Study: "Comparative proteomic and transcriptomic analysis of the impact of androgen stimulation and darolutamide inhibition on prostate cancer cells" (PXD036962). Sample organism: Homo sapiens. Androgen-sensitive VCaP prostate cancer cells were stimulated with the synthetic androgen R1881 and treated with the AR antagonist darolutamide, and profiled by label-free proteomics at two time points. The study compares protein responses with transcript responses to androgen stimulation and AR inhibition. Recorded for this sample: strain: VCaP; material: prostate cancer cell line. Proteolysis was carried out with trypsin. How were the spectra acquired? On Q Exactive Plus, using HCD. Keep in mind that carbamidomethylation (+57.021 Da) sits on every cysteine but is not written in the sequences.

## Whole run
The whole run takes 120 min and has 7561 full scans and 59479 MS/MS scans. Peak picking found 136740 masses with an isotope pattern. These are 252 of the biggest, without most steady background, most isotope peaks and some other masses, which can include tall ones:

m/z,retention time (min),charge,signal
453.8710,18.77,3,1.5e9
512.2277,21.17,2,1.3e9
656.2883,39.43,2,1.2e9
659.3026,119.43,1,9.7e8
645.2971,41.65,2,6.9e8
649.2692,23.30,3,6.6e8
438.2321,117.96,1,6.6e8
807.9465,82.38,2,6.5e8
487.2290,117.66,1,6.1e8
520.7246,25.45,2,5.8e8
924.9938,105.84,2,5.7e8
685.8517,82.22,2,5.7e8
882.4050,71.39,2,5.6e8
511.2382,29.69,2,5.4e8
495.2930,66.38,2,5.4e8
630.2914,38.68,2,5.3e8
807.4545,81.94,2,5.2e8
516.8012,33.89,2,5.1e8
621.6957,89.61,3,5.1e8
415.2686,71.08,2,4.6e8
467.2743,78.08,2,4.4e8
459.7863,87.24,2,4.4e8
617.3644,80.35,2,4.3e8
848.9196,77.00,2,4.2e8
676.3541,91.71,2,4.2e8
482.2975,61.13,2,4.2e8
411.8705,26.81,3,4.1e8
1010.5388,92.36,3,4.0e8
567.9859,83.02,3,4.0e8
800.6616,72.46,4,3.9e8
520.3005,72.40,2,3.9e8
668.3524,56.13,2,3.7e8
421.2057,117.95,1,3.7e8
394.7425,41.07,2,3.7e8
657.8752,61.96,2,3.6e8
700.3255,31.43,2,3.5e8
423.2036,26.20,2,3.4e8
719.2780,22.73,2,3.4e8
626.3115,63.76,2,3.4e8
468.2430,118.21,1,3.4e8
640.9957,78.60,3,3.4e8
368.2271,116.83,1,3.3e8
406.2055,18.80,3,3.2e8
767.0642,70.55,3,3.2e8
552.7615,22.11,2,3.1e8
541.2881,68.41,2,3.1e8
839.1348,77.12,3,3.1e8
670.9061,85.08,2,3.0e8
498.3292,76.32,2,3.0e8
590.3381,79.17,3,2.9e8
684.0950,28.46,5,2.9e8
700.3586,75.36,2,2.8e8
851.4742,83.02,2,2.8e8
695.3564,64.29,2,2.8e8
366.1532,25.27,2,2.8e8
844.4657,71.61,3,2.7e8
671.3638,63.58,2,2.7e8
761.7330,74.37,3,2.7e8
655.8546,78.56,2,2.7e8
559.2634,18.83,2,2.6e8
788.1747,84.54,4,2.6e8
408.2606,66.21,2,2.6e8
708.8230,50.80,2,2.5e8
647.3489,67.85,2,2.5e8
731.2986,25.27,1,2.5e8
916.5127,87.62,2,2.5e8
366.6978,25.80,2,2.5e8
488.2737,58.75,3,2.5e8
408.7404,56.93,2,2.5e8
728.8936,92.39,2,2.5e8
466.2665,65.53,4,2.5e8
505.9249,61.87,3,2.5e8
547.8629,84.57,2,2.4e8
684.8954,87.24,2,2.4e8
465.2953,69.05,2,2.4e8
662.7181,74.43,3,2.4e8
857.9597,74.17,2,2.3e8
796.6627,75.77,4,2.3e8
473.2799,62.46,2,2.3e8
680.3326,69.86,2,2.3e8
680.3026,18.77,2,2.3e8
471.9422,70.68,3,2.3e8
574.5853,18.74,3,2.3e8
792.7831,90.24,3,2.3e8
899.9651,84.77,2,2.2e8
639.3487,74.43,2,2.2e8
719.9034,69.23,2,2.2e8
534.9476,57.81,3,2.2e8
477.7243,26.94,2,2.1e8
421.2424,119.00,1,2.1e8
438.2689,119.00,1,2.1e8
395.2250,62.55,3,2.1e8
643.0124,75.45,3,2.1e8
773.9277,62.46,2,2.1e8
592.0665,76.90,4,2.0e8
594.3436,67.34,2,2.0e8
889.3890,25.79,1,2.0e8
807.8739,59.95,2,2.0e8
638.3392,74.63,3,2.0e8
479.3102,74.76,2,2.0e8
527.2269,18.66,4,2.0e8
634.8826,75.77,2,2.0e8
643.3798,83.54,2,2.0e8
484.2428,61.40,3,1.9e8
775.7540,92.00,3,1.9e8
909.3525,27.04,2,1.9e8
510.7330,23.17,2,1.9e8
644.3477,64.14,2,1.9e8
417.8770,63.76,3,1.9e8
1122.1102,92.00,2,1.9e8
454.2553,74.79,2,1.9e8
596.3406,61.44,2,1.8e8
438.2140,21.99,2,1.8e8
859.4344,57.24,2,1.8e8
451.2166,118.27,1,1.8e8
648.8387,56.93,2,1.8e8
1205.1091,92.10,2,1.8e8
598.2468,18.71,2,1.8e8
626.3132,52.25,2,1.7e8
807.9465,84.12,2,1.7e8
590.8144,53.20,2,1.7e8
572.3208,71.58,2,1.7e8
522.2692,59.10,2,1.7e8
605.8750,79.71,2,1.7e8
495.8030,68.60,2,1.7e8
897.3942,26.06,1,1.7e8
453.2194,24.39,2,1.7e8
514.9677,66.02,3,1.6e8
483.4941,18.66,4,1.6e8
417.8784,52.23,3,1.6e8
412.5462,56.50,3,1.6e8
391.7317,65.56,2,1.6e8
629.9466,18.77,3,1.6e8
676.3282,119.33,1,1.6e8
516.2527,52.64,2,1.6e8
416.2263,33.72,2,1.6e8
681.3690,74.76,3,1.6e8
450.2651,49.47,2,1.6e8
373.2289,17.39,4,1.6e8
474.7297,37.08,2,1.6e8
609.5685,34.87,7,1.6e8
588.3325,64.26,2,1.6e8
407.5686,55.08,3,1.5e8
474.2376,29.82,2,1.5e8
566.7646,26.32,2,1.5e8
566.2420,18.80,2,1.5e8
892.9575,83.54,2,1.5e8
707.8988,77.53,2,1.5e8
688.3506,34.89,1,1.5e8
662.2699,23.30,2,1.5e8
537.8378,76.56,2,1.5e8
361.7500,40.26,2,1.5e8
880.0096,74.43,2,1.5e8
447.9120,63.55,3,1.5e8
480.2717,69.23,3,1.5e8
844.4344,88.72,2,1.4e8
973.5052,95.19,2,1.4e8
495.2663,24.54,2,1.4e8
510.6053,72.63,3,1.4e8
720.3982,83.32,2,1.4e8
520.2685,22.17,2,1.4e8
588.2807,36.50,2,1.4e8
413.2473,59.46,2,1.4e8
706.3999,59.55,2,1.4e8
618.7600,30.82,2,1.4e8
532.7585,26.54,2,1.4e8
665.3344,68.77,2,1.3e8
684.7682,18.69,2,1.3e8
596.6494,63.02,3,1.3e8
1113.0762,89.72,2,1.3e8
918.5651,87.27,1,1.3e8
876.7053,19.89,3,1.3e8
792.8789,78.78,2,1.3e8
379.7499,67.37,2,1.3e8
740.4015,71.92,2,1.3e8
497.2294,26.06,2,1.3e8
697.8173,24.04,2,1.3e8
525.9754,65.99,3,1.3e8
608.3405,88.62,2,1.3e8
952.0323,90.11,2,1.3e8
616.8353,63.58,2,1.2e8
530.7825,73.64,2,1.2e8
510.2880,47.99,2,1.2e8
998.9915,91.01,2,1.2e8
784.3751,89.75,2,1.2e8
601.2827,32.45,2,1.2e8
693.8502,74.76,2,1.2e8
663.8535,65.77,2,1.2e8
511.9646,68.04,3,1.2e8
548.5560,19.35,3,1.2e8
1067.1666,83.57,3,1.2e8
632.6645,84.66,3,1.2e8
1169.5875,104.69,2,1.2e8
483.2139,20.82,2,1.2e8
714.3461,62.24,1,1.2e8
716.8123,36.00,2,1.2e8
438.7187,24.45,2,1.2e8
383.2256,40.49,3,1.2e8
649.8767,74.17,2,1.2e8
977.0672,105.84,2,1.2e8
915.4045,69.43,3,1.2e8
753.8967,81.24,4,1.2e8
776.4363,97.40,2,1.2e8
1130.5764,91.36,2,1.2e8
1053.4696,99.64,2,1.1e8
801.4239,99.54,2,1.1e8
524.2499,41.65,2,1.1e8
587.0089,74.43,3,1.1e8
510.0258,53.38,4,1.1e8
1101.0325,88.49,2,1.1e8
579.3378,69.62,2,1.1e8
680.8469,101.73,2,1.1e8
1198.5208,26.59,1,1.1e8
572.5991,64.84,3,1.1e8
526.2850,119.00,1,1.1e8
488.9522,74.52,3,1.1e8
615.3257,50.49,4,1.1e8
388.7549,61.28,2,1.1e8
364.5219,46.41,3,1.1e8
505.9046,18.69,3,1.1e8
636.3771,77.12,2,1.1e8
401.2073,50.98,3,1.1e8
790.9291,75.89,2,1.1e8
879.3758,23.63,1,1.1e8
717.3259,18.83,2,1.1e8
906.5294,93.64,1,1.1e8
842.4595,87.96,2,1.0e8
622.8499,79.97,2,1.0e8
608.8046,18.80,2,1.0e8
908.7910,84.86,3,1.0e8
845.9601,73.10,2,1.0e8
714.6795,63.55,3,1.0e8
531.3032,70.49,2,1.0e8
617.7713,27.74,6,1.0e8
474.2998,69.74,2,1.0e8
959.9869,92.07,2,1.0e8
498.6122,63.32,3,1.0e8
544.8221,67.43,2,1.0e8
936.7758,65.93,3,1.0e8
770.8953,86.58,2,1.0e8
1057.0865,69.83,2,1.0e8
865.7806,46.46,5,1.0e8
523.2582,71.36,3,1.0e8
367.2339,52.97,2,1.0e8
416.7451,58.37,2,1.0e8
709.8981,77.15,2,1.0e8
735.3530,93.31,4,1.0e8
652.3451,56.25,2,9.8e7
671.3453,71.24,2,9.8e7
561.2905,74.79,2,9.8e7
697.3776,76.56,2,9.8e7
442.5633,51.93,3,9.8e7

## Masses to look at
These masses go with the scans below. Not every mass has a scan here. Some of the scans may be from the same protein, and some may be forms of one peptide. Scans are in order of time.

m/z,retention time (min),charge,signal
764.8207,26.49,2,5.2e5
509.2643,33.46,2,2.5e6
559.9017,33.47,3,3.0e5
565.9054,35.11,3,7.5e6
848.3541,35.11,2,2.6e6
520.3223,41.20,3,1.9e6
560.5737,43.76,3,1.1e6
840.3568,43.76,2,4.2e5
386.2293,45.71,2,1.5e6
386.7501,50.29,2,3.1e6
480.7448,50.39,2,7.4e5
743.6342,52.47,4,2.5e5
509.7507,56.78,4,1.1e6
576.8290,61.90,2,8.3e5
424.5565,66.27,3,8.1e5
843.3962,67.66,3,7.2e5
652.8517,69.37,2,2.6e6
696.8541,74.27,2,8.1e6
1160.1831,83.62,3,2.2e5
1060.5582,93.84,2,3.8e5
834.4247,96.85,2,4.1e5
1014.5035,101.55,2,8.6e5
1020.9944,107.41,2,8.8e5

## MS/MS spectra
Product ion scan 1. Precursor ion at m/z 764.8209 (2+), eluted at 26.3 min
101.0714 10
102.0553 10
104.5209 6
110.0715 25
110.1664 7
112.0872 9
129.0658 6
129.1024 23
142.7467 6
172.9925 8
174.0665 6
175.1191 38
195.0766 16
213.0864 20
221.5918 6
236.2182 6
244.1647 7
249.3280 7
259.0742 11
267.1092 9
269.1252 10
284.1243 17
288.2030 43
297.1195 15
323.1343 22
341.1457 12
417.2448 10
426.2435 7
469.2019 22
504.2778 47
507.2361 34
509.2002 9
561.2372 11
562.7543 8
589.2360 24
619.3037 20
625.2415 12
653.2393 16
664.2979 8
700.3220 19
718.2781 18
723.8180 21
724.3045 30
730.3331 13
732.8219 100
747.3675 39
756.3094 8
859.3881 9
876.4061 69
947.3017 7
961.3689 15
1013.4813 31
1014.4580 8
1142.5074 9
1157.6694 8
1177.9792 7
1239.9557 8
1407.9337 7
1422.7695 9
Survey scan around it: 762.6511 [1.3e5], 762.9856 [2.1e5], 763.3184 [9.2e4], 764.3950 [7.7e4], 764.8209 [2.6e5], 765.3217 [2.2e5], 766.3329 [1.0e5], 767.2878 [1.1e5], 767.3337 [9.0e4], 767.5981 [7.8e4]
Sequence: [Gln->pyro-Glu]-QM[Oxidation]QEHEQDSELR
ID confidence: 0.99
Source protein: Serine/threonine-protein kinase TAO1 (TAOK1, Q7L7X3)
Explained peaks: 101.0714 Imm-Q; 102.0553 Imm-E; 110.0715 Imm-H; 112.0872 Imm-R-NH3; 175.1191 y1; 195.0766 b2-CH4SO; 259.0742 b2; 267.1092 internal EH; 288.2030 y2; 323.1343 b3-CH4SO; 417.2448 y3; 504.2778 y4; 507.2361 y8++; 562.7543 y9-H2O++; 589.2360 b5-CH4SO; 619.3037 y5; 625.2415 a5; 653.2393 b5; 718.2781 b6-CH4SO; 730.3331 y6-NH3; 732.8219 precursor-CH4SO++; 747.3675 y6; 756.3094 precursor-NH3++; 876.4061 y7; 961.3689 b8-CH4SO; 1142.5074 y9

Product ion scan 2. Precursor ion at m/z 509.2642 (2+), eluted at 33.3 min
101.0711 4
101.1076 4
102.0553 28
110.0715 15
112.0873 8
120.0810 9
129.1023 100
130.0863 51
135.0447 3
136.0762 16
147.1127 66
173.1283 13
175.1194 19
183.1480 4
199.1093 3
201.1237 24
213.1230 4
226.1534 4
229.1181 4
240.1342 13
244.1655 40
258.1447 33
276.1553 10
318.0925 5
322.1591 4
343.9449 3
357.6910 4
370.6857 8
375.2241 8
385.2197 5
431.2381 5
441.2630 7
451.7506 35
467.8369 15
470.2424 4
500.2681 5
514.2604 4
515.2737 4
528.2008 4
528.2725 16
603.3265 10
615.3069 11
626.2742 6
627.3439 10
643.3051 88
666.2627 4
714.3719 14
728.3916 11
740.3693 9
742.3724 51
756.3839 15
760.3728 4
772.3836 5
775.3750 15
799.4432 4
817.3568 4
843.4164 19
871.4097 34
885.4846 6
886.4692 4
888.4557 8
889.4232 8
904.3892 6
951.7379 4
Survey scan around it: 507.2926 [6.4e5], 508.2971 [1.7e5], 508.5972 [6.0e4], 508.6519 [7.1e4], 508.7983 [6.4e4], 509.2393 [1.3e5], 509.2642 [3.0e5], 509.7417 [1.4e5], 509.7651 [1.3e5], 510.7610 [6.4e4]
Sequence: DLREEVEK
ID confidence: 0.99
Source protein: Kinesin-like protein KIF13B (KIF13B, Q9NQT8)
Explained peaks: 101.1076 Imm-K; 102.0553 Imm-E; 112.0873 Imm-R-NH3; 129.1023 y1-H2O; 130.0863 y1-NH3; 147.1127 y1; 201.1237 a2; 229.1181 b2; 258.1447 y2-H2O; 276.1553 y2; 322.1591 b5++; 375.2241 y3; 385.2197 b3; 451.7506 y7++; 514.2604 b4; 615.3069 a5; 626.2742 b5-NH3; 643.3051 b5; 742.3724 b6; 772.3836 y6-NH3; 843.4164 a7; 871.4097 b7

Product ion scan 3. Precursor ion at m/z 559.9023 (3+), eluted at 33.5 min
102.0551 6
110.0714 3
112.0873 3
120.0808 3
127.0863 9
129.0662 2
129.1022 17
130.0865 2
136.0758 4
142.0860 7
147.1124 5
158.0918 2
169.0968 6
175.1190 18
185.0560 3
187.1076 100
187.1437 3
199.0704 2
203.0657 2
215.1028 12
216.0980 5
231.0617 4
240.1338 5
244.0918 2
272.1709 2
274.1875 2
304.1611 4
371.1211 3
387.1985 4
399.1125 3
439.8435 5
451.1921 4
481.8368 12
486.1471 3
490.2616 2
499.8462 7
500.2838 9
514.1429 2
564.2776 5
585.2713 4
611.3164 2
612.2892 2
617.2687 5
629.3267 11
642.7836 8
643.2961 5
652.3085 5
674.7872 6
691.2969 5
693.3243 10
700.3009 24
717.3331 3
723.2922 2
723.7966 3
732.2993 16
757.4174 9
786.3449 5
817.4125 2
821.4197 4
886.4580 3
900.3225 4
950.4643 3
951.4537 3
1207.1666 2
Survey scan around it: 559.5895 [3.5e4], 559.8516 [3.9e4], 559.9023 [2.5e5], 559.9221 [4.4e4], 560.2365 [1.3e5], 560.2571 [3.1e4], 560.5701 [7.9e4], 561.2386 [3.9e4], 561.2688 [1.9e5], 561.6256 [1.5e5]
Sequence: DVDDD[Dehydrated]GEEKELM[Oxidation]ER
ID confidence: 0.65
Other possibilities: DVDDDGE[Dehydrated]EKELM[Oxidation]ER (0.15); DVDD[Dehydrated]DGEEKELM[Oxidation]ER (0.05); another sequence or form (0.15)
The site of the modification is ambiguous.
Source protein: ATP-binding cassette sub-family F member 1 (ABCF1, Q8NE71)
Explained peaks (first sequence): 102.0551 Imm-E; 112.0873 Imm-R-NH3; 158.0918 y1-NH3; 175.1190 y1; 187.1076 a2; 203.0657 internal DD-CO; 215.1028 b2; 231.0617 internal DD; 304.1611 y2; 387.1985 y3-CH4SO; 399.1125 internal DD[Dehydrated]GE; 451.1921 y3; 500.2838 y4-CH4SO; 564.2776 y4; 585.2713 y10-CH4SO++; 617.2687 y10++; 629.3267 y5-CH4SO; 642.7836 y11-CH4SO++; 674.7872 y11++; 693.3243 y5; 700.3009 y12-CH4SO++; 723.2922 y12-H2O++; 723.7966 y12-NH3++; 732.2993 y12++; 757.4174 y6-CH4SO; 821.4197 y6; 886.4580 y7-CH4SO; 950.4643 y7

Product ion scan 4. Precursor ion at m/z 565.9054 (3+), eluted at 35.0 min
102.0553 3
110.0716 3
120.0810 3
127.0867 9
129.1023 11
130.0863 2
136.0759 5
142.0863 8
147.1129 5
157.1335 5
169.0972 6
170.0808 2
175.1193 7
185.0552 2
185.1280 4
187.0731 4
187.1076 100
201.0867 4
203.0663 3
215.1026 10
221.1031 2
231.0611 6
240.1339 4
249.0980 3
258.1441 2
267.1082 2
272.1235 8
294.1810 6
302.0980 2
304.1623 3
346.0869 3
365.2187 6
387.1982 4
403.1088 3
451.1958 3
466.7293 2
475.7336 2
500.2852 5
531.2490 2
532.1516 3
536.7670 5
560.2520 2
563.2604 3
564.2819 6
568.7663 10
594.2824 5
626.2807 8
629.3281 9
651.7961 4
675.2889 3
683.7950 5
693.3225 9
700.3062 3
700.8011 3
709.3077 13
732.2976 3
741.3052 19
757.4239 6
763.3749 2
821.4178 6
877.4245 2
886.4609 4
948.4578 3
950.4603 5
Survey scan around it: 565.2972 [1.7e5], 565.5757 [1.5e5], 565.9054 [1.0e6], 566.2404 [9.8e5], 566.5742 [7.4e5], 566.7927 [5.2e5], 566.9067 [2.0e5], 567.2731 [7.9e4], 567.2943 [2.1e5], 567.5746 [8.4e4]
Sequence: DVDDDGEEKELM[Oxidation]ER
ID confidence: 0.99
Source protein: ATP-binding cassette sub-family F member 1 (ABCF1, Q8NE71)
Explained peaks: 102.0553 Imm-E; 175.1193 y1; 187.0731 internal GE; 187.1076 a2; 203.0663 internal DD-CO; 215.1026 b2; 231.0611 internal DD; 240.1339 internal EK-H2O; 258.1441 internal EK; 302.0980 internal DGE; 304.1623 y2; 346.0869 internal DDD; 387.1982 y3-CH4SO; 403.1088 internal DDDG; 451.1958 y3; 466.7293 y7-H2O++; 475.7336 y7++; 500.2852 y4-CH4SO; 531.2490 y8-H2O++; 536.7670 y9-CH4SO++; 560.2520 y9-NH3++; 564.2819 y4; 568.7663 y9++; 594.2824 y10-CH4SO++; 626.2807 y10++; 629.3281 y5-CH4SO; 651.7961 y11-CH4SO++; 683.7950 y11++; 693.3225 y5; 709.3077 y12-CH4SO++; 732.2976 y12-H2O++; 741.3052 y12++; 757.4239 y6-CH4SO; 821.4178 y6; 886.4609 y7-CH4SO; 950.4603 y7

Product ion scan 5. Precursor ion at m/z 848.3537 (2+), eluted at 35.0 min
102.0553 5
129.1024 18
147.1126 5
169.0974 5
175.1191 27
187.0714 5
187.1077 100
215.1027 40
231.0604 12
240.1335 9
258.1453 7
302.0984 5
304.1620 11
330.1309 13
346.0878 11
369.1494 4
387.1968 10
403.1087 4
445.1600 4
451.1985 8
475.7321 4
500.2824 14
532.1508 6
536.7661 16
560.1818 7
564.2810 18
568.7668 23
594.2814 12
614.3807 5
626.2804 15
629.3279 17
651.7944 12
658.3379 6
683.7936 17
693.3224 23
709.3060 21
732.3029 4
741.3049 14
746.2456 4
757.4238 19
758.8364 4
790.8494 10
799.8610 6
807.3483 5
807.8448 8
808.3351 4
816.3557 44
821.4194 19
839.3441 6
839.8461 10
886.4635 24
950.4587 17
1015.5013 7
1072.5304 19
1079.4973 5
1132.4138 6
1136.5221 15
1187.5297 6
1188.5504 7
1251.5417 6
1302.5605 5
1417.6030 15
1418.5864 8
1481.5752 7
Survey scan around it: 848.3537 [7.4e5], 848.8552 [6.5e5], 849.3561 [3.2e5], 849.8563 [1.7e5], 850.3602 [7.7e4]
The same neutral mass as scan 4, in a different charge state and at about the same time. Shared peaks include that scan's y5, y6, y7, y7++, y9++, y10++, y11++ and y12++.
Sequence: DVDDDGEEKELM[Oxidation]ER
ID confidence: 0.99
Source protein: ATP-binding cassette sub-family F member 1 (ABCF1, Q8NE71)
Explained peaks: 102.0553 Imm-E; 175.1191 y1; 187.0714 internal GE; 187.1077 a2; 215.1027 b2; 231.0604 internal DD; 240.1335 internal EK-H2O; 258.1453 internal EK; 302.0984 internal DGE; 304.1620 y2; 330.1309 b3; 346.0878 internal DDD; 387.1968 y3-CH4SO; 403.1087 internal DDDG; 445.1600 b4; 451.1985 y3; 475.7321 y7++; 500.2824 y4-CH4SO; 536.7661 y9-CH4SO++; 560.1818 b5; 564.2810 y4; 568.7668 y9++; 594.2814 y10-CH4SO++; 626.2804 y10++; 629.3279 y5-CH4SO; 651.7944 y11-CH4SO++; 683.7936 y11++; 693.3224 y5; 709.3060 y12-CH4SO++; 732.3029 y12-H2O++; 741.3049 y12++; 746.2456 b7; 757.4238 y6-CH4SO; 758.8364 y13-CH4SO++; 790.8494 y13++; 816.3557 precursor-CH4SO++; 821.4194 y6; 839.3441 precursor-H2O++; 839.8461 precursor-NH3++; 886.4635 y7-CH4SO; 950.4587 y7; 1015.5013 y8-CH4SO; 1072.5304 y9-CH4SO; 1079.4973 y8; 1132.4138 b10; 1136.5221 y9; 1251.5417 y10; 1417.6030 y12-CH4SO

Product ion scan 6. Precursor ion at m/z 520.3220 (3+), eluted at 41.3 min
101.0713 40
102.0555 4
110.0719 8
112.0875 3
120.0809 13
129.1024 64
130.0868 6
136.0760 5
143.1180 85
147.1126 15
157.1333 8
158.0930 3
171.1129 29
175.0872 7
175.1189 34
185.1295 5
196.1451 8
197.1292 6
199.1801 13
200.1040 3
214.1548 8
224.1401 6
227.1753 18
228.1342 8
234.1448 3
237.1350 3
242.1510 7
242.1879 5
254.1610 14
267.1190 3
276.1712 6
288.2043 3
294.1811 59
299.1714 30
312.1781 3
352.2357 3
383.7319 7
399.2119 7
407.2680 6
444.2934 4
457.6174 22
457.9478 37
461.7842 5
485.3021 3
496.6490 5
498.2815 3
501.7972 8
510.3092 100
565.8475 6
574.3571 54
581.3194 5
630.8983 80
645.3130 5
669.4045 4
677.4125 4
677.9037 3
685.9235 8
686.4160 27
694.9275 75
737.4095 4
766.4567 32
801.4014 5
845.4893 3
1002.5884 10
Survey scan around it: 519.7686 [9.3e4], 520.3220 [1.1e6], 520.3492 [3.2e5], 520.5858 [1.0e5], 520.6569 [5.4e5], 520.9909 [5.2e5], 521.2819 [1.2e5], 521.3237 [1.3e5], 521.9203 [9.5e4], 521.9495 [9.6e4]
Sequence: AVQLKPRPPQGLVR
ID confidence: 0.99
Source protein: Mannosyl-oligosaccharide glucosidase (MOGS, Q13724)
Explained peaks: 101.0713 Imm-Q; 112.0875 Imm-R-NH3; 143.1180 a2; 158.0930 y1-NH3; 171.1129 b2; 175.1189 y1; 214.1548 internal QL-CO; 228.1342 internal VQ; 242.1510 internal QL; 242.1879 internal LK; 254.1610 internal PR; 299.1714 b3; 383.7319 y7++; 444.2934 y4; 461.7842 y8++; 485.3021 b9-H2O++; 501.7972 y9-NH3++; 510.3092 y9++; 565.8475 y10-NH3++; 574.3571 y10++; 630.8983 y11++; 669.4045 y6; 686.4160 y12-NH3++; 694.9275 y12++; 766.4567 y7; 1002.5884 y9-NH3

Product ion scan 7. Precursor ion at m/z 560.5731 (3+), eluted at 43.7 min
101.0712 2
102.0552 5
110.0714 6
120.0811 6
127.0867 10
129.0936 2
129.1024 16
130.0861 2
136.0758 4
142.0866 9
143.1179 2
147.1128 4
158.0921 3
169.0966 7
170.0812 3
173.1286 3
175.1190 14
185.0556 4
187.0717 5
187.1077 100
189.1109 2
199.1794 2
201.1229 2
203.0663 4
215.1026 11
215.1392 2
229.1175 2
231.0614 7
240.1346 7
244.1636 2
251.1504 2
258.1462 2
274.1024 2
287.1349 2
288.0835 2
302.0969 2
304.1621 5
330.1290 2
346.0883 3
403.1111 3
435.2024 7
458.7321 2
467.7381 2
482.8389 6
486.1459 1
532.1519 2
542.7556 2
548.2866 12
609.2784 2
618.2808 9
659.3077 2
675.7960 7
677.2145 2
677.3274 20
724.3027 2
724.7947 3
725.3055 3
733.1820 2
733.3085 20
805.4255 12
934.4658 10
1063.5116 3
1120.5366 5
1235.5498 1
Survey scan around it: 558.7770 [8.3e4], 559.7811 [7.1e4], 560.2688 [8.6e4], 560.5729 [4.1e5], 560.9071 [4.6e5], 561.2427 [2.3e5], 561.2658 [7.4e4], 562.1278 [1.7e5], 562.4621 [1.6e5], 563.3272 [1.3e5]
Compared with scan 5, the neutral mass is about 16.00 Da lighter. The peaks in common include that scan's b2, b3, y1 and y2. Shifted by that mass: scan 5's y3 to 435.2024, y4 to 548.2866, y5 to 677.3274, y6 to 805.4255, y7 to 934.4658.
Sequence: DVDDDGEEKELMER
ID confidence: 0.99
Source protein: ATP-binding cassette sub-family F member 1 (ABCF1, Q8NE71)
Explained peaks: 102.0552 Imm-E; 158.0921 y1-NH3; 175.1190 y1; 187.0717 internal GE; 187.1077 a2; 203.0663 internal DD-CO; 215.1026 b2; 231.0614 internal DD; 240.1346 internal EK-H2O; 258.1462 internal EK; 287.1349 y2-NH3; 288.0835 internal DDG; 302.0969 internal DGE; 304.1621 y2; 330.1290 b3; 346.0883 internal DDD; 403.1111 internal DDDG; 435.2024 y3; 458.7321 y7-H2O++; 467.7381 y7++; 548.2866 y4; 609.2784 y10-H2O++; 618.2808 y10++; 675.7960 y11++; 677.3274 y5; 724.3027 y12-H2O++; 724.7947 y12-NH3++; 733.3085 y12++; 805.4255 y6; 934.4658 y7; 1063.5116 y8; 1120.5366 y9; 1235.5498 y10

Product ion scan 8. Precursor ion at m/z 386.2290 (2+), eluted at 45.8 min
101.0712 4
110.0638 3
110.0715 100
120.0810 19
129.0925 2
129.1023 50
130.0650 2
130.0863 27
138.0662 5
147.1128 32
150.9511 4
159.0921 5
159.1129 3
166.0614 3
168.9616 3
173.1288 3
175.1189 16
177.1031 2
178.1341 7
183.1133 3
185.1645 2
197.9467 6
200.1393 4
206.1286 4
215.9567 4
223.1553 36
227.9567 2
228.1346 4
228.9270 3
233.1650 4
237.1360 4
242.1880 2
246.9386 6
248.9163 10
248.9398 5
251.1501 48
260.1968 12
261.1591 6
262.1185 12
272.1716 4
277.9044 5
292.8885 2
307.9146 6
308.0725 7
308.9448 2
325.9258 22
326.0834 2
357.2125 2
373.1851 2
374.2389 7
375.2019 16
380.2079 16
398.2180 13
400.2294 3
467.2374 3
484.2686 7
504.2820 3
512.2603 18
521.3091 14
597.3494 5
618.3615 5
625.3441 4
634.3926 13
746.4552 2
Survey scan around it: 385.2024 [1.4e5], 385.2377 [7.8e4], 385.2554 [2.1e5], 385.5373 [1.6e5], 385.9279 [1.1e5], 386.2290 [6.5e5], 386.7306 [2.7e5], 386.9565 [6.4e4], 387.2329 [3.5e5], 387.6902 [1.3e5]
Sequence: GPRSNLK
ID confidence: 0.40
Other possibilities: another sequence or form (0.60)
Source protein: Caspase recruitment domain-containing protein 10 (CARD10, Q9BWT7), if the peptide is right
Explained peaks: 129.1023 y1-H2O; 130.0863 y1-NH3; 147.1128 y1; 242.1880 y2-H2O; 260.1968 y2; 357.2125 y3-NH3; 374.2389 y3; 380.2079 b4-H2O; 398.2180 b4; 512.2603 b5; 597.3494 a6; 625.3441 b6

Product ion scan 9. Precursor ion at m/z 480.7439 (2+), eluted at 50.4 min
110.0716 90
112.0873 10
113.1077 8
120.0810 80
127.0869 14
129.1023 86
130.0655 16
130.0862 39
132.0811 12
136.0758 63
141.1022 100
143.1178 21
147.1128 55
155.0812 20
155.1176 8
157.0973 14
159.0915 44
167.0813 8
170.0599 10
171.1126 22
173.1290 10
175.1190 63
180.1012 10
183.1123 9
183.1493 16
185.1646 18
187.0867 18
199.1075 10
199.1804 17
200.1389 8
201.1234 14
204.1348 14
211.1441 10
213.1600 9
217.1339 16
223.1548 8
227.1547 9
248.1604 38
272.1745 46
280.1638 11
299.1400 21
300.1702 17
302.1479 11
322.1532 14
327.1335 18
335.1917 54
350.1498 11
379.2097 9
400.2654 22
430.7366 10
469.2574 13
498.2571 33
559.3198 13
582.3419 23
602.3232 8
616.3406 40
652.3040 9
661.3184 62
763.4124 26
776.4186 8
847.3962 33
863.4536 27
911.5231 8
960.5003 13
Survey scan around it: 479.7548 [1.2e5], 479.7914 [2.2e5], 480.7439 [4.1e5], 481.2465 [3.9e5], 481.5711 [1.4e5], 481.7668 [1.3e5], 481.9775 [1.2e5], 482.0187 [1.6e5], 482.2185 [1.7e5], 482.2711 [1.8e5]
Sequence: IWYYSTK
ID confidence: 0.99
Source protein: Nucleosome-remodeling factor subunit BPTF (BPTF, Q12830)
Explained peaks: 129.1023 y1-H2O; 130.0862 y1-NH3; 136.0758 Imm-Y; 147.1128 y1; 159.0915 Imm-W; 248.1604 y2; 272.1745 a2; 300.1702 b2; 335.1917 y3; 498.2571 y4; 661.3184 y5; 847.3962 y6

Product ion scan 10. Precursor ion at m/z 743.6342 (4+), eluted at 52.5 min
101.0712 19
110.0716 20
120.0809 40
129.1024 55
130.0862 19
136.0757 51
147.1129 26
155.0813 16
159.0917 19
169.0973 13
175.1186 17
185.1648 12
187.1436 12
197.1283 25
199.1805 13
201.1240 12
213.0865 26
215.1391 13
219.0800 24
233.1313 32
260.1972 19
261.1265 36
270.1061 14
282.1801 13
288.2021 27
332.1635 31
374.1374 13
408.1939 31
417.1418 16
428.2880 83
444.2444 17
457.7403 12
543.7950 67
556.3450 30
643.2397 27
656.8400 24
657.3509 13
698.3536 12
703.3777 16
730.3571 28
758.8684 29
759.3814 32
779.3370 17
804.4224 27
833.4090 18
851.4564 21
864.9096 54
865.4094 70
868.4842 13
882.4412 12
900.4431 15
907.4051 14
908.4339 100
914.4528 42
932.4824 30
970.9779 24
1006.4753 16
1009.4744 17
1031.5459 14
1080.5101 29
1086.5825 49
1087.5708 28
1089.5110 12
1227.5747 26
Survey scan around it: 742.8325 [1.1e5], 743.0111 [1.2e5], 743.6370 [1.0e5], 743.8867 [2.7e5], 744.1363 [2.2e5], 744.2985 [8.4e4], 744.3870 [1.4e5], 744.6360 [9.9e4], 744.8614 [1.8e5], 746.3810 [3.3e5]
Sequence: RPSPLAHQAQPEM[Oxidation]GPDVLVQTM[Oxidation]GAPALK
ID confidence: 0.99
Source protein: a variant or close relative of Kinesin-like protein KIF13B (KIF13B, Q9NQT8)
Explained peaks: 101.0712 Imm-Q; 110.0716 Imm-H; 129.1024 y1-H2O; 130.0862 y1-NH3; 147.1129 y1; 260.1972 y2; 270.1061 internal GPD; 282.1801 internal PLA; 374.1374 internal PEM[Oxidation]; 417.1418 internal M[Oxidation]GPD; 428.2880 y4; 444.2444 b8++; 457.7403 y9-H2O++; 543.7950 b10++; 556.3450 y6; 643.2397 internal PEM[Oxidation]GPD; 656.8400 b12++; 703.3777 y7; 730.3571 b13++; 758.8684 b14++; 804.4224 y8; 864.9096 b16++; 865.4094 b16++ iso1; 868.4842 y9-CH4SO; 914.4528 b17++; 932.4824 y9; 970.9779 b18++; 1031.5459 y10; 1086.5825 b10

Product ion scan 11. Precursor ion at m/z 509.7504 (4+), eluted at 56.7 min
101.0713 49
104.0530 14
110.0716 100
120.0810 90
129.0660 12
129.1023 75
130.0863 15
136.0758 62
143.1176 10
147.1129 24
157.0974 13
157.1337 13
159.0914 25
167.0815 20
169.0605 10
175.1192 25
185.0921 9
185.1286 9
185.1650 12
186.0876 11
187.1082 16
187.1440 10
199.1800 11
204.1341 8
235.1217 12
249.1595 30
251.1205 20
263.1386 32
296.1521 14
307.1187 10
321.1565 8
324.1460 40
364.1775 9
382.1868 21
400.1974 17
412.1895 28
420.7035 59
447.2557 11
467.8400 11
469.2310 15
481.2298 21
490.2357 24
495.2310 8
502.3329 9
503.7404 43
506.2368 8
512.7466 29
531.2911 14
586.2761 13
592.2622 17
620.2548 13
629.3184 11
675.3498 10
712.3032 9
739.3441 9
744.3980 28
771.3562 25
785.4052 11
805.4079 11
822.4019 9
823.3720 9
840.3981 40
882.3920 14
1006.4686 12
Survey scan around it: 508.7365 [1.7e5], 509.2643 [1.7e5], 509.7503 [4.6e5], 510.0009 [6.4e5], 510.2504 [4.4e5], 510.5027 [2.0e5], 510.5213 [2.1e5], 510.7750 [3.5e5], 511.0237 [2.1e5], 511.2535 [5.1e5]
Sequence: KPFHTDNPSIQGQWHPF
ID confidence: 0.90
Source protein: Large ribosomal subunit protein mL43 (MRPL43, Q8N983)
Explained peaks: 101.0713 Imm-Q; 110.0716 Imm-H; 120.0810 Imm-F; 157.0974 internal PS-CO; 159.0914 Imm-W; 167.0815 internal PS-H2O; 185.0921 internal PS; 186.0876 internal QG; 263.1386 y2; 296.1521 internal WH-CO; 324.1460 internal WH; 382.1868 y3-H2O; 400.1974 y3; 412.1895 b7-NH3++; 420.7035 b7++; 469.2310 b8++; 503.7404 b9-H2O++; 512.7466 b9++; 586.2761 y4; 712.3032 internal PFHTDN; 771.3562 y6; 823.3720 b7-NH3; 840.3981 b7; 882.3920 y7-NH3; 1006.4686 b9-H2O

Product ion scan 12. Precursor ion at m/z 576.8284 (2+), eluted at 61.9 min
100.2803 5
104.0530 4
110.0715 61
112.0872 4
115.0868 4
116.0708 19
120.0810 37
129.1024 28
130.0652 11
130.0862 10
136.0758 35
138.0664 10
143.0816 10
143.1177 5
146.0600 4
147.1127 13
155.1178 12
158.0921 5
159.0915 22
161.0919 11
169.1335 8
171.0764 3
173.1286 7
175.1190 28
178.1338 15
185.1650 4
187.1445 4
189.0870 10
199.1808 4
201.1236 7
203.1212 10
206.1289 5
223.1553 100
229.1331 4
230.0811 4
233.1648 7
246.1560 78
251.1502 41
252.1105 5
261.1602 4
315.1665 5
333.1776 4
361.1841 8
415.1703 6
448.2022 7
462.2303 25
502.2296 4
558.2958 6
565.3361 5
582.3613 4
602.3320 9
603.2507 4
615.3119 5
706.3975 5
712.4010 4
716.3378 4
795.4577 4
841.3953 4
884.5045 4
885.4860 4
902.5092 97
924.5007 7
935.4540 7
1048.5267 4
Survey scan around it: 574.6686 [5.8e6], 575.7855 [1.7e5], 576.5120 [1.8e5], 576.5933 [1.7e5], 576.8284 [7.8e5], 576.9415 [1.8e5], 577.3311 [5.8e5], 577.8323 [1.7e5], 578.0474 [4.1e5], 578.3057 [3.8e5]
Sequence: HIPVSW[Dioxidation]LIR
ID confidence: 0.25
Other possibilities: another sequence or form (0.75)
Source protein: N-acylethanolamine-hydrolyzing acid amidase (NAAA, Q02083), if the peptide is right
Explained peaks: 110.0715 Imm-H; 112.0872 Imm-R-NH3; 158.0921 y1-NH3; 159.0915 Imm-W; 175.1190 y1; 223.1553 a2; 251.1502 b2; 502.2296 internal PVSW[Dioxidation]; 602.3320 y4-NH3; 615.3119 internal PVSW[Dioxidation]L; 706.3975 y5; 884.5045 y7-H2O; 885.4860 y7-NH3; 902.5092 y7

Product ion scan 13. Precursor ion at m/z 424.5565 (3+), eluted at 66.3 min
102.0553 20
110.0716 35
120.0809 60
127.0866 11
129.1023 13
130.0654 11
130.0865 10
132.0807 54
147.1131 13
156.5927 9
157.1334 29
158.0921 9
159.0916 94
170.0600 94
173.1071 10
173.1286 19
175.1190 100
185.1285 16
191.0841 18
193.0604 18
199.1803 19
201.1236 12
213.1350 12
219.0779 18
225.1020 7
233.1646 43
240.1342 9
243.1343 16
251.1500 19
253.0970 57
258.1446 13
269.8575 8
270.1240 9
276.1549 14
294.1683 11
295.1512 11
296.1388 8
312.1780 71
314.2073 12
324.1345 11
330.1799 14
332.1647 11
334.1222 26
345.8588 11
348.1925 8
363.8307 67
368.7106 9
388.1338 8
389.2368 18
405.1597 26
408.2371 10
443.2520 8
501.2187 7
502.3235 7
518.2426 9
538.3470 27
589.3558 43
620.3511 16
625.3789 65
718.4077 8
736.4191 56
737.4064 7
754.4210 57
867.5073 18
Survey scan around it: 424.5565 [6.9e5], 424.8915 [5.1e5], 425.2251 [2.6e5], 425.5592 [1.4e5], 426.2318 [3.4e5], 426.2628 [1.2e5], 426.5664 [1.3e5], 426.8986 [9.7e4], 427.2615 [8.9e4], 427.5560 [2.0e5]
Sequence: WM[Oxidation]ALESILHR
ID confidence: 0.99
Source protein: Epidermal growth factor receptor (EGFR, P00533)
Explained peaks: 102.0553 Imm-E; 110.0716 Imm-H; 156.5927 y2++; 157.1334 internal AL-CO; 158.0921 y1-NH3; 159.0916 Imm-W; 173.1286 internal SI-CO; 175.1190 y1; 185.1285 internal AL; 191.0841 internal M[Oxidation]A-CO; 201.1236 internal SI; 213.1350 y3++; 219.0779 internal M[Oxidation]A; 243.1343 internal LE; 251.1500 internal LH; 270.1240 b2-CH4SO; 294.1683 y2-H2O; 295.1512 y2-NH3; 312.1780 y2; 314.2073 internal SIL; 332.1647 internal M[Oxidation]AL; 334.1222 b2; 368.7106 y6-H2O++; 405.1597 b3; 408.2371 y3-NH3; 443.2520 internal LESI; 518.2426 b4; 538.3470 y4; 625.3789 y5; 754.4210 y6; 867.5073 y7

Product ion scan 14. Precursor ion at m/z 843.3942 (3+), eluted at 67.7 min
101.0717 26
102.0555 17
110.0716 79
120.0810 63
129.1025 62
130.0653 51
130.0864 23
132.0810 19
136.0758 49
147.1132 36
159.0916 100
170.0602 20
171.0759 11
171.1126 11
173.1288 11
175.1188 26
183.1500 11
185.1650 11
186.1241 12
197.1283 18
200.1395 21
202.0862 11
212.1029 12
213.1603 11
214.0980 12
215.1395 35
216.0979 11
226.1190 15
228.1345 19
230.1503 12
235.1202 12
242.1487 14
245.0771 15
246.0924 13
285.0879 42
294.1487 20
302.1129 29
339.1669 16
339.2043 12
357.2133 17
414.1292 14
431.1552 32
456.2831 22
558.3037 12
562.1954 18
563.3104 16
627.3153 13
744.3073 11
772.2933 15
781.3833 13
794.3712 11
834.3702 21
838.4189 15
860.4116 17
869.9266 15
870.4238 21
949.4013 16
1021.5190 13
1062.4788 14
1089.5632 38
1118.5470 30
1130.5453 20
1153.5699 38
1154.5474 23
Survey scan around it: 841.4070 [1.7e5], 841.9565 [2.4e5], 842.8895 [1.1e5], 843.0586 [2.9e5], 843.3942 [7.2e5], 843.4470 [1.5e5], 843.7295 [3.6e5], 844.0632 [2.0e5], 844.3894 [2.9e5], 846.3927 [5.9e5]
Sequence: WDEMNILATYHPADKDYGLM[Oxidation]K isolated at M+1
ID confidence: 0.90
Source protein: Protein phosphatase inhibitor 2 (PPP1R2, P41236)
Explained peaks: 102.0555 Imm-E; 110.0716 Imm-H; 129.1025 y1-H2O; 130.0864 y1-NH3; 136.0758 Imm-Y; 147.1132 y1; 159.0916 Imm-W; 230.1503 y2-CH4SO; 294.1487 y2; 302.1129 b2; 431.1552 b3; 562.1954 b4; 627.3153 y5; 772.2933 b6-NH3; 869.9266 y15++; 870.4238 y15++ iso1

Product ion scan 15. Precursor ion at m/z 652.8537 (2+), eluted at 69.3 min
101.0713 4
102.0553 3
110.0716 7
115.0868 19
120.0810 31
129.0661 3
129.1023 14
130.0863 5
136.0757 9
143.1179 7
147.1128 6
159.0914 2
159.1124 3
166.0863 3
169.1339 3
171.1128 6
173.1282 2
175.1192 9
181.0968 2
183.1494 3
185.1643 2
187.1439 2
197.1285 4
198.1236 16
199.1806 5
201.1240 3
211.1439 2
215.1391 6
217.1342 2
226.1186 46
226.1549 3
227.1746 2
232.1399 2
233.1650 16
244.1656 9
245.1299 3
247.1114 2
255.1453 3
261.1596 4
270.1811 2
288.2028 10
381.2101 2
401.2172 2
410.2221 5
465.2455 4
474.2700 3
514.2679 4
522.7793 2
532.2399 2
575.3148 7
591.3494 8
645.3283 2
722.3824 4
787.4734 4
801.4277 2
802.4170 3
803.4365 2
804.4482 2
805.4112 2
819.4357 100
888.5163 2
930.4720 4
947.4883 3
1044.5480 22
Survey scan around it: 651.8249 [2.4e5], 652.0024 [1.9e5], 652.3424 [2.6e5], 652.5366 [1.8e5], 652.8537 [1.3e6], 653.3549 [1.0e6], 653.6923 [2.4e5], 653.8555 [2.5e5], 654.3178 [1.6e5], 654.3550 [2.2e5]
Sequence: FLPQPFTGEIR
ID confidence: 0.99
Source protein: N-acylethanolamine-hydrolyzing acid amidase (NAAA, Q02083)
Explained peaks: 101.0713 Imm-Q; 102.0553 Imm-E; 120.0810 Imm-F; 175.1192 y1; 183.1494 internal LP-CO; 198.1236 internal PQ-CO; 211.1439 internal LP; 217.1342 internal PF-CO; 226.1186 internal PQ; 233.1650 a2; 245.1299 internal PF; 261.1596 b2; 288.2028 y2; 401.2172 y7-H2O++; 410.2221 y7++; 465.2455 y8-H2O++; 474.2700 y4; 514.2679 y9-NH3++; 522.7793 y9++; 532.2399 internal PFTGE; 575.3148 y5; 645.3283 internal PFTGEI; 722.3824 y6; 801.4277 y7-H2O; 802.4170 y7-NH3; 819.4357 y7; 930.4720 y8-NH3; 947.4883 y8; 1044.5480 y9

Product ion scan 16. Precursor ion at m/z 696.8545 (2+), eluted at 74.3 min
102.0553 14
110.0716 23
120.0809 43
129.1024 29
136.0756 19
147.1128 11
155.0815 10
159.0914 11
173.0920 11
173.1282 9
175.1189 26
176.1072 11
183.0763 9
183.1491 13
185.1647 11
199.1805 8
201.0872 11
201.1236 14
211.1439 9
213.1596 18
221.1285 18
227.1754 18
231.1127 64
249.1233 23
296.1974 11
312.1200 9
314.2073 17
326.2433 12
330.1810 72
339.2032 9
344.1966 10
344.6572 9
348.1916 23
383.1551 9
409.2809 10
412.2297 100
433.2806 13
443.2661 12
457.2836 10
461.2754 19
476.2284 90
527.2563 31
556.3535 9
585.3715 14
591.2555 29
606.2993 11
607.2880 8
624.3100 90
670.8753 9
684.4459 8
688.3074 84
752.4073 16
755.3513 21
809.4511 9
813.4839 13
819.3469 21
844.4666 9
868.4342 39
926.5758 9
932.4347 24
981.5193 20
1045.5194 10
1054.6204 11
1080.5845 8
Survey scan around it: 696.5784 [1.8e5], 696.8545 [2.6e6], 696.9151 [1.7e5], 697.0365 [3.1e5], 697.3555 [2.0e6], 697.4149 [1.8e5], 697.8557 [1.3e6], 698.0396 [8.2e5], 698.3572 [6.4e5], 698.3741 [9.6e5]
Sequence: FTVLLMPN[Deamidated]GPM[Oxidation]R
ID confidence: 0.99
Source protein: Proliferation-associated protein 2G4 (PA2G4, Q9UQ80)
Explained peaks: 120.0809 Imm-F; 155.0815 internal GP; 173.1282 internal TV-CO; 175.1189 y1; 185.1647 internal VL-CO; 199.1805 internal LL-CO; 201.1236 internal TV; 213.1596 internal VL; 221.1285 a2; 227.1754 internal LL; 231.1127 b2-H2O; 249.1233 b2; 296.1974 internal TVL-H2O; 314.2073 internal TVL; 326.2433 internal VLL; 330.1810 b3-H2O; 344.6572 y6++; 348.1916 b3; 412.2297 y4-CH4SO; 433.2806 a4; 443.2661 b4-H2O; 457.2836 internal VLLM; 461.2754 b4; 476.2284 y4; 527.2563 y5-CH4SO; 556.3535 b5-H2O; 591.2555 y5; 624.3100 y6-CH4SO; 688.3074 y6; 755.3513 y7-CH4SO; 819.3469 y7; 868.4342 y8-CH4SO; 932.4347 y8; 981.5193 y9-CH4SO; 1045.5194 y9; 1080.5845 y10-CH4SO

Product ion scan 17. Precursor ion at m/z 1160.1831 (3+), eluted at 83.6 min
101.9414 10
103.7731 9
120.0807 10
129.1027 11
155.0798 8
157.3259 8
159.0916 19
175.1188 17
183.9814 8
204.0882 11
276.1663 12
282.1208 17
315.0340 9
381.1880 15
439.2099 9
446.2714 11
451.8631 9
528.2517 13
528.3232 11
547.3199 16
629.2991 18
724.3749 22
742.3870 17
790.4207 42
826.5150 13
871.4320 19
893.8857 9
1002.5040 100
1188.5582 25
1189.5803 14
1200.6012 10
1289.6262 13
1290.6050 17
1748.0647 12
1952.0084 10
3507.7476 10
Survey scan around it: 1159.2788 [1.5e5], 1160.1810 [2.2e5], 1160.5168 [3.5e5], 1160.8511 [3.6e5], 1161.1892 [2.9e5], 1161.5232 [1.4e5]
Sequence: SGHVFTIEPM[Oxidation]ICEGGWQDETWPDGWTAVTR
ID confidence: 0.90
Source protein: Methionine aminopeptidase 1 (METAP1, P53582)
Explained peaks: 120.0807 Imm-F; 159.0916 Imm-W; 175.1188 y1; 276.1663 y2; 282.1208 b3; 381.1880 b4; 446.2714 y4; 528.2517 b5; 547.3199 y5; 629.2991 b6; 724.3749 b7-H2O; 742.3870 b7; 790.4207 y7; 871.4320 b8; 1002.5040 y9; 1289.6262 y11

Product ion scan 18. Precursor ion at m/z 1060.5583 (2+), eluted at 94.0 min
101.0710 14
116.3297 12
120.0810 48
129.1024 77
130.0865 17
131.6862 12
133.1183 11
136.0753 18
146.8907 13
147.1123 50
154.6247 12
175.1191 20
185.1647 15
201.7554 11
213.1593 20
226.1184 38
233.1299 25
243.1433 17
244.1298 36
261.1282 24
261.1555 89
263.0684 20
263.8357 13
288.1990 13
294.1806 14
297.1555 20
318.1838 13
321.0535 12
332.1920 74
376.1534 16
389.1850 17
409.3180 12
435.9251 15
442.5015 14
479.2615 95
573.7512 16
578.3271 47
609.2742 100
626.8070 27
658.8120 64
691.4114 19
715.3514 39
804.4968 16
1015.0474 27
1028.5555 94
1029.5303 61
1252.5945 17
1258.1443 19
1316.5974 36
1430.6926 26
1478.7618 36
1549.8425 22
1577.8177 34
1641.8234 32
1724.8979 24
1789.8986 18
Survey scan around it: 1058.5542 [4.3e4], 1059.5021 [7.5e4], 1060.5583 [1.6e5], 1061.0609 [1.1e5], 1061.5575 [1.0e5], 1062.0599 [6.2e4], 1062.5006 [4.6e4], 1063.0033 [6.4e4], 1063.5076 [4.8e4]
Sequence: M[Oxidation]LQEDELRDAVLLVFANK
ID confidence: 0.99
Source protein: ADP-ribosylation factor 5 (ARF5, P84085)
Explained peaks: 101.0710 Imm-Q; 120.0810 Imm-F; 129.1024 y1-H2O; 130.0865 y1-NH3; 147.1123 y1; 185.1647 internal VL-CO; 213.1593 internal VL; 233.1299 a2; 243.1433 y2-H2O; 244.1298 y2-NH3; 261.1282 b2; 261.1555 y2; 332.1920 y3; 389.1850 b3; 479.2615 y4; 573.7512 b9++; 578.3271 y5; 609.2742 b10++; 658.8120 b11++; 691.4114 y6; 715.3514 b12++; 804.4968 y7; 1028.5555 precursor-CH4SO++; 1316.5974 b11

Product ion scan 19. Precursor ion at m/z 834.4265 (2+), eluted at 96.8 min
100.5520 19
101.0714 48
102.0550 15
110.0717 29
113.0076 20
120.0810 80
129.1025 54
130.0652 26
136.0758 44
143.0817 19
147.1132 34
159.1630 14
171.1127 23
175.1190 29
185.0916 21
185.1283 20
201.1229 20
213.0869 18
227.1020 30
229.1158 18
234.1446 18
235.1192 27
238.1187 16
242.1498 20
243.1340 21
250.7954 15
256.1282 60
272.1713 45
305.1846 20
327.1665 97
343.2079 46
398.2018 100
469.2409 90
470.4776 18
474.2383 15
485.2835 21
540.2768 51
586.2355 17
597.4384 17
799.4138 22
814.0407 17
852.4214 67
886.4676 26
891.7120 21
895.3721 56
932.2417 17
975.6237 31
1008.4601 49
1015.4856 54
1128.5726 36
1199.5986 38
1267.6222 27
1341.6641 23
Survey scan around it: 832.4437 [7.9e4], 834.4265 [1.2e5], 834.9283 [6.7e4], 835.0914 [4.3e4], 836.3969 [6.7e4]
Sequence: [Acetyl]-AAAAAAALESWQAAAPR
ID confidence: 0.99
Source protein: SRR1-like protein (SRRD, Q9UH36)
Explained peaks: 101.0714 Imm-Q; 102.0550 Imm-E; 143.0817 internal AA; 175.1190 y1; 185.0916 b2; 185.1283 internal AL; 238.1187 b3-H2O; 243.1340 internal LE; 256.1282 b3; 272.1713 y2; 327.1665 b4; 343.2079 y3; 398.2018 b5; 469.2409 b6; 485.2835 y5; 540.2768 b7; 799.4138 y7; 886.4676 y8; 1015.4856 y9; 1128.5726 y10; 1199.5986 y11

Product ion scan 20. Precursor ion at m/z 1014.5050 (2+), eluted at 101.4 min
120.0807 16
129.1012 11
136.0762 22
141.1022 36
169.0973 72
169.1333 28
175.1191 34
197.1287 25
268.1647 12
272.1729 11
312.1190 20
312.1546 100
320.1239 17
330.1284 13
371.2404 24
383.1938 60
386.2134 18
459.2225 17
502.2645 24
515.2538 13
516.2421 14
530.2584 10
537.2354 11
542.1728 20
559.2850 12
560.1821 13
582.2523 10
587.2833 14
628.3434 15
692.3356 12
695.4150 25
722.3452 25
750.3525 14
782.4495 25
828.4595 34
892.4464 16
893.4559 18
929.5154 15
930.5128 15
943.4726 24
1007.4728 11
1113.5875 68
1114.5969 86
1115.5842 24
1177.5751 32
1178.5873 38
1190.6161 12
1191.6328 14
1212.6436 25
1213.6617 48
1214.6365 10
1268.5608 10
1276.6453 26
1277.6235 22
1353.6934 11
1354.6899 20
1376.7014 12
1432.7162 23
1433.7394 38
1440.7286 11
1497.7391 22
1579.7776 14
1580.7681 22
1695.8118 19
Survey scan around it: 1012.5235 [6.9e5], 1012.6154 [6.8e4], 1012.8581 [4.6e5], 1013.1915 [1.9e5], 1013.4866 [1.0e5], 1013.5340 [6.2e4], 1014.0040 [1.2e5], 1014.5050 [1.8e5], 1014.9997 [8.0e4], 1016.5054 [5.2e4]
Sequence: unassigned
Some peaks fit a peptide that may have been co-isolated: APVDFGYVGIDSILEQM[Oxidation]R, 2+, precursor 1013.50. Ions: 169.0973 b2; 175.1191 y1; 268.1647 b3; 383.1938 b4; 530.2584 b5; 587.2833 b6; 692.3356 y5

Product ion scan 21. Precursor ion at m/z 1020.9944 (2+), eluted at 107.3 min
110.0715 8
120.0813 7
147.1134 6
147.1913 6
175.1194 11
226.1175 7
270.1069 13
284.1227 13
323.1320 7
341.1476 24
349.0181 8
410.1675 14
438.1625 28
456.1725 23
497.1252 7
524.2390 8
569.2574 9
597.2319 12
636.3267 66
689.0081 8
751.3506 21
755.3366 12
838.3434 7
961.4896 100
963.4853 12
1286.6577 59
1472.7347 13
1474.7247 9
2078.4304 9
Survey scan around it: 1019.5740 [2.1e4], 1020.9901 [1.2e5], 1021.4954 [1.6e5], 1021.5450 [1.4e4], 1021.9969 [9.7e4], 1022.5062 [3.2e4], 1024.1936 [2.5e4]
Sequence: DGPADIWPLDPLN[Deamidated]GAWFR
ID confidence: 0.99
Source protein: N-acylethanolamine-hydrolyzing acid amidase (NAAA, Q02083)
Explained peaks: 120.0813 Imm-F; 175.1194 y1; 226.1175 internal GPA; 270.1069 b3; 284.1227 internal PAD; 323.1320 b4-H2O; 341.1476 b4; 438.1625 b5-H2O; 456.1725 b5; 569.2574 b6; 636.3267 y5; 751.3506 y6; 755.3366 b7; 961.4896 y8; 963.4853 y17++; 1286.6577 y11; 1472.7347 y12

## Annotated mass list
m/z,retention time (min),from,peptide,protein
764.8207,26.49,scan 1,[Gln->pyro-Glu]-QM[Oxidation]QEHEQDSELR,TAOK1
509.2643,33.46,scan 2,DLREEVEK,KIF13B
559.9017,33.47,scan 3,DVDDD[Dehydrated]GEEKELM[Oxidation]ER (site uncertain),ABCF1
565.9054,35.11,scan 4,DVDDDGEEKELM[Oxidation]ER,ABCF1
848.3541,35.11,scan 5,DVDDDGEEKELM[Oxidation]ER,ABCF1
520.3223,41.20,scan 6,AVQLKPRPPQGLVR,MOGS
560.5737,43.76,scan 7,DVDDDGEEKELMER,ABCF1
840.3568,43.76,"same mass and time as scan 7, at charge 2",DVDDDGEEKELMER,ABCF1
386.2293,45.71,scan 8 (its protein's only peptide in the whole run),GPRSNLK (only a guess),"CARD10, if the peptide is right (rests on one peptide)"
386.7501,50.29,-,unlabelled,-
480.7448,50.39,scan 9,IWYYSTK,BPTF
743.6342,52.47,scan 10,RPSPLAHQAQPEM[Oxidation]GPDVLVQTM[Oxidation]GAPALK,a variant or close relative of KIF13B
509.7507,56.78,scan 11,KPFHTDNPSIQGQWHPF,MRPL43
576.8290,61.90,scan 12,HIPVSW[Dioxidation]LIR (only a guess),"NAAA, if the peptide is right"
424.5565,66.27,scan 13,WM[Oxidation]ALESILHR,EGFR
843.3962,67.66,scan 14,WDEMNILATYHPADKDYGLM[Oxidation]K isolated at M+1,PPP1R2
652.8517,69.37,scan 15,FLPQPFTGEIR,NAAA
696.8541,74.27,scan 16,FTVLLMPN[Deamidated]GPM[Oxidation]R,PA2G4
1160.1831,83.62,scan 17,SGHVFTIEPM[Oxidation]ICEGGWQDETWPDGWTAVTR,METAP1
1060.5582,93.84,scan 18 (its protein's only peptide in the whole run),M[Oxidation]LQEDELRDAVLLVFANK,ARF5 (rests on one peptide)
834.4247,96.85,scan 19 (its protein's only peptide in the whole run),[Acetyl]-AAAAAAALESWQAAAPR,SRRD (rests on one peptide)
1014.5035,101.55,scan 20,unlabelled,-
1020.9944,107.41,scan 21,DGPADIWPLDPLN[Deamidated]GAWFR,NAAA

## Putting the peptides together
- Scans 2 and 10: 2 peptides of Kinesin-like protein KIF13B (KIF13B, Q9NQT8) or of its close relatives.
- Scans 15 and 21: 2 peptides of N-acylethanolamine-hydrolyzing acid amidase (NAAA, Q02083). These scans cover residues 90-100 and 266-283 of its 359 residues. Scan 12 may belong here too.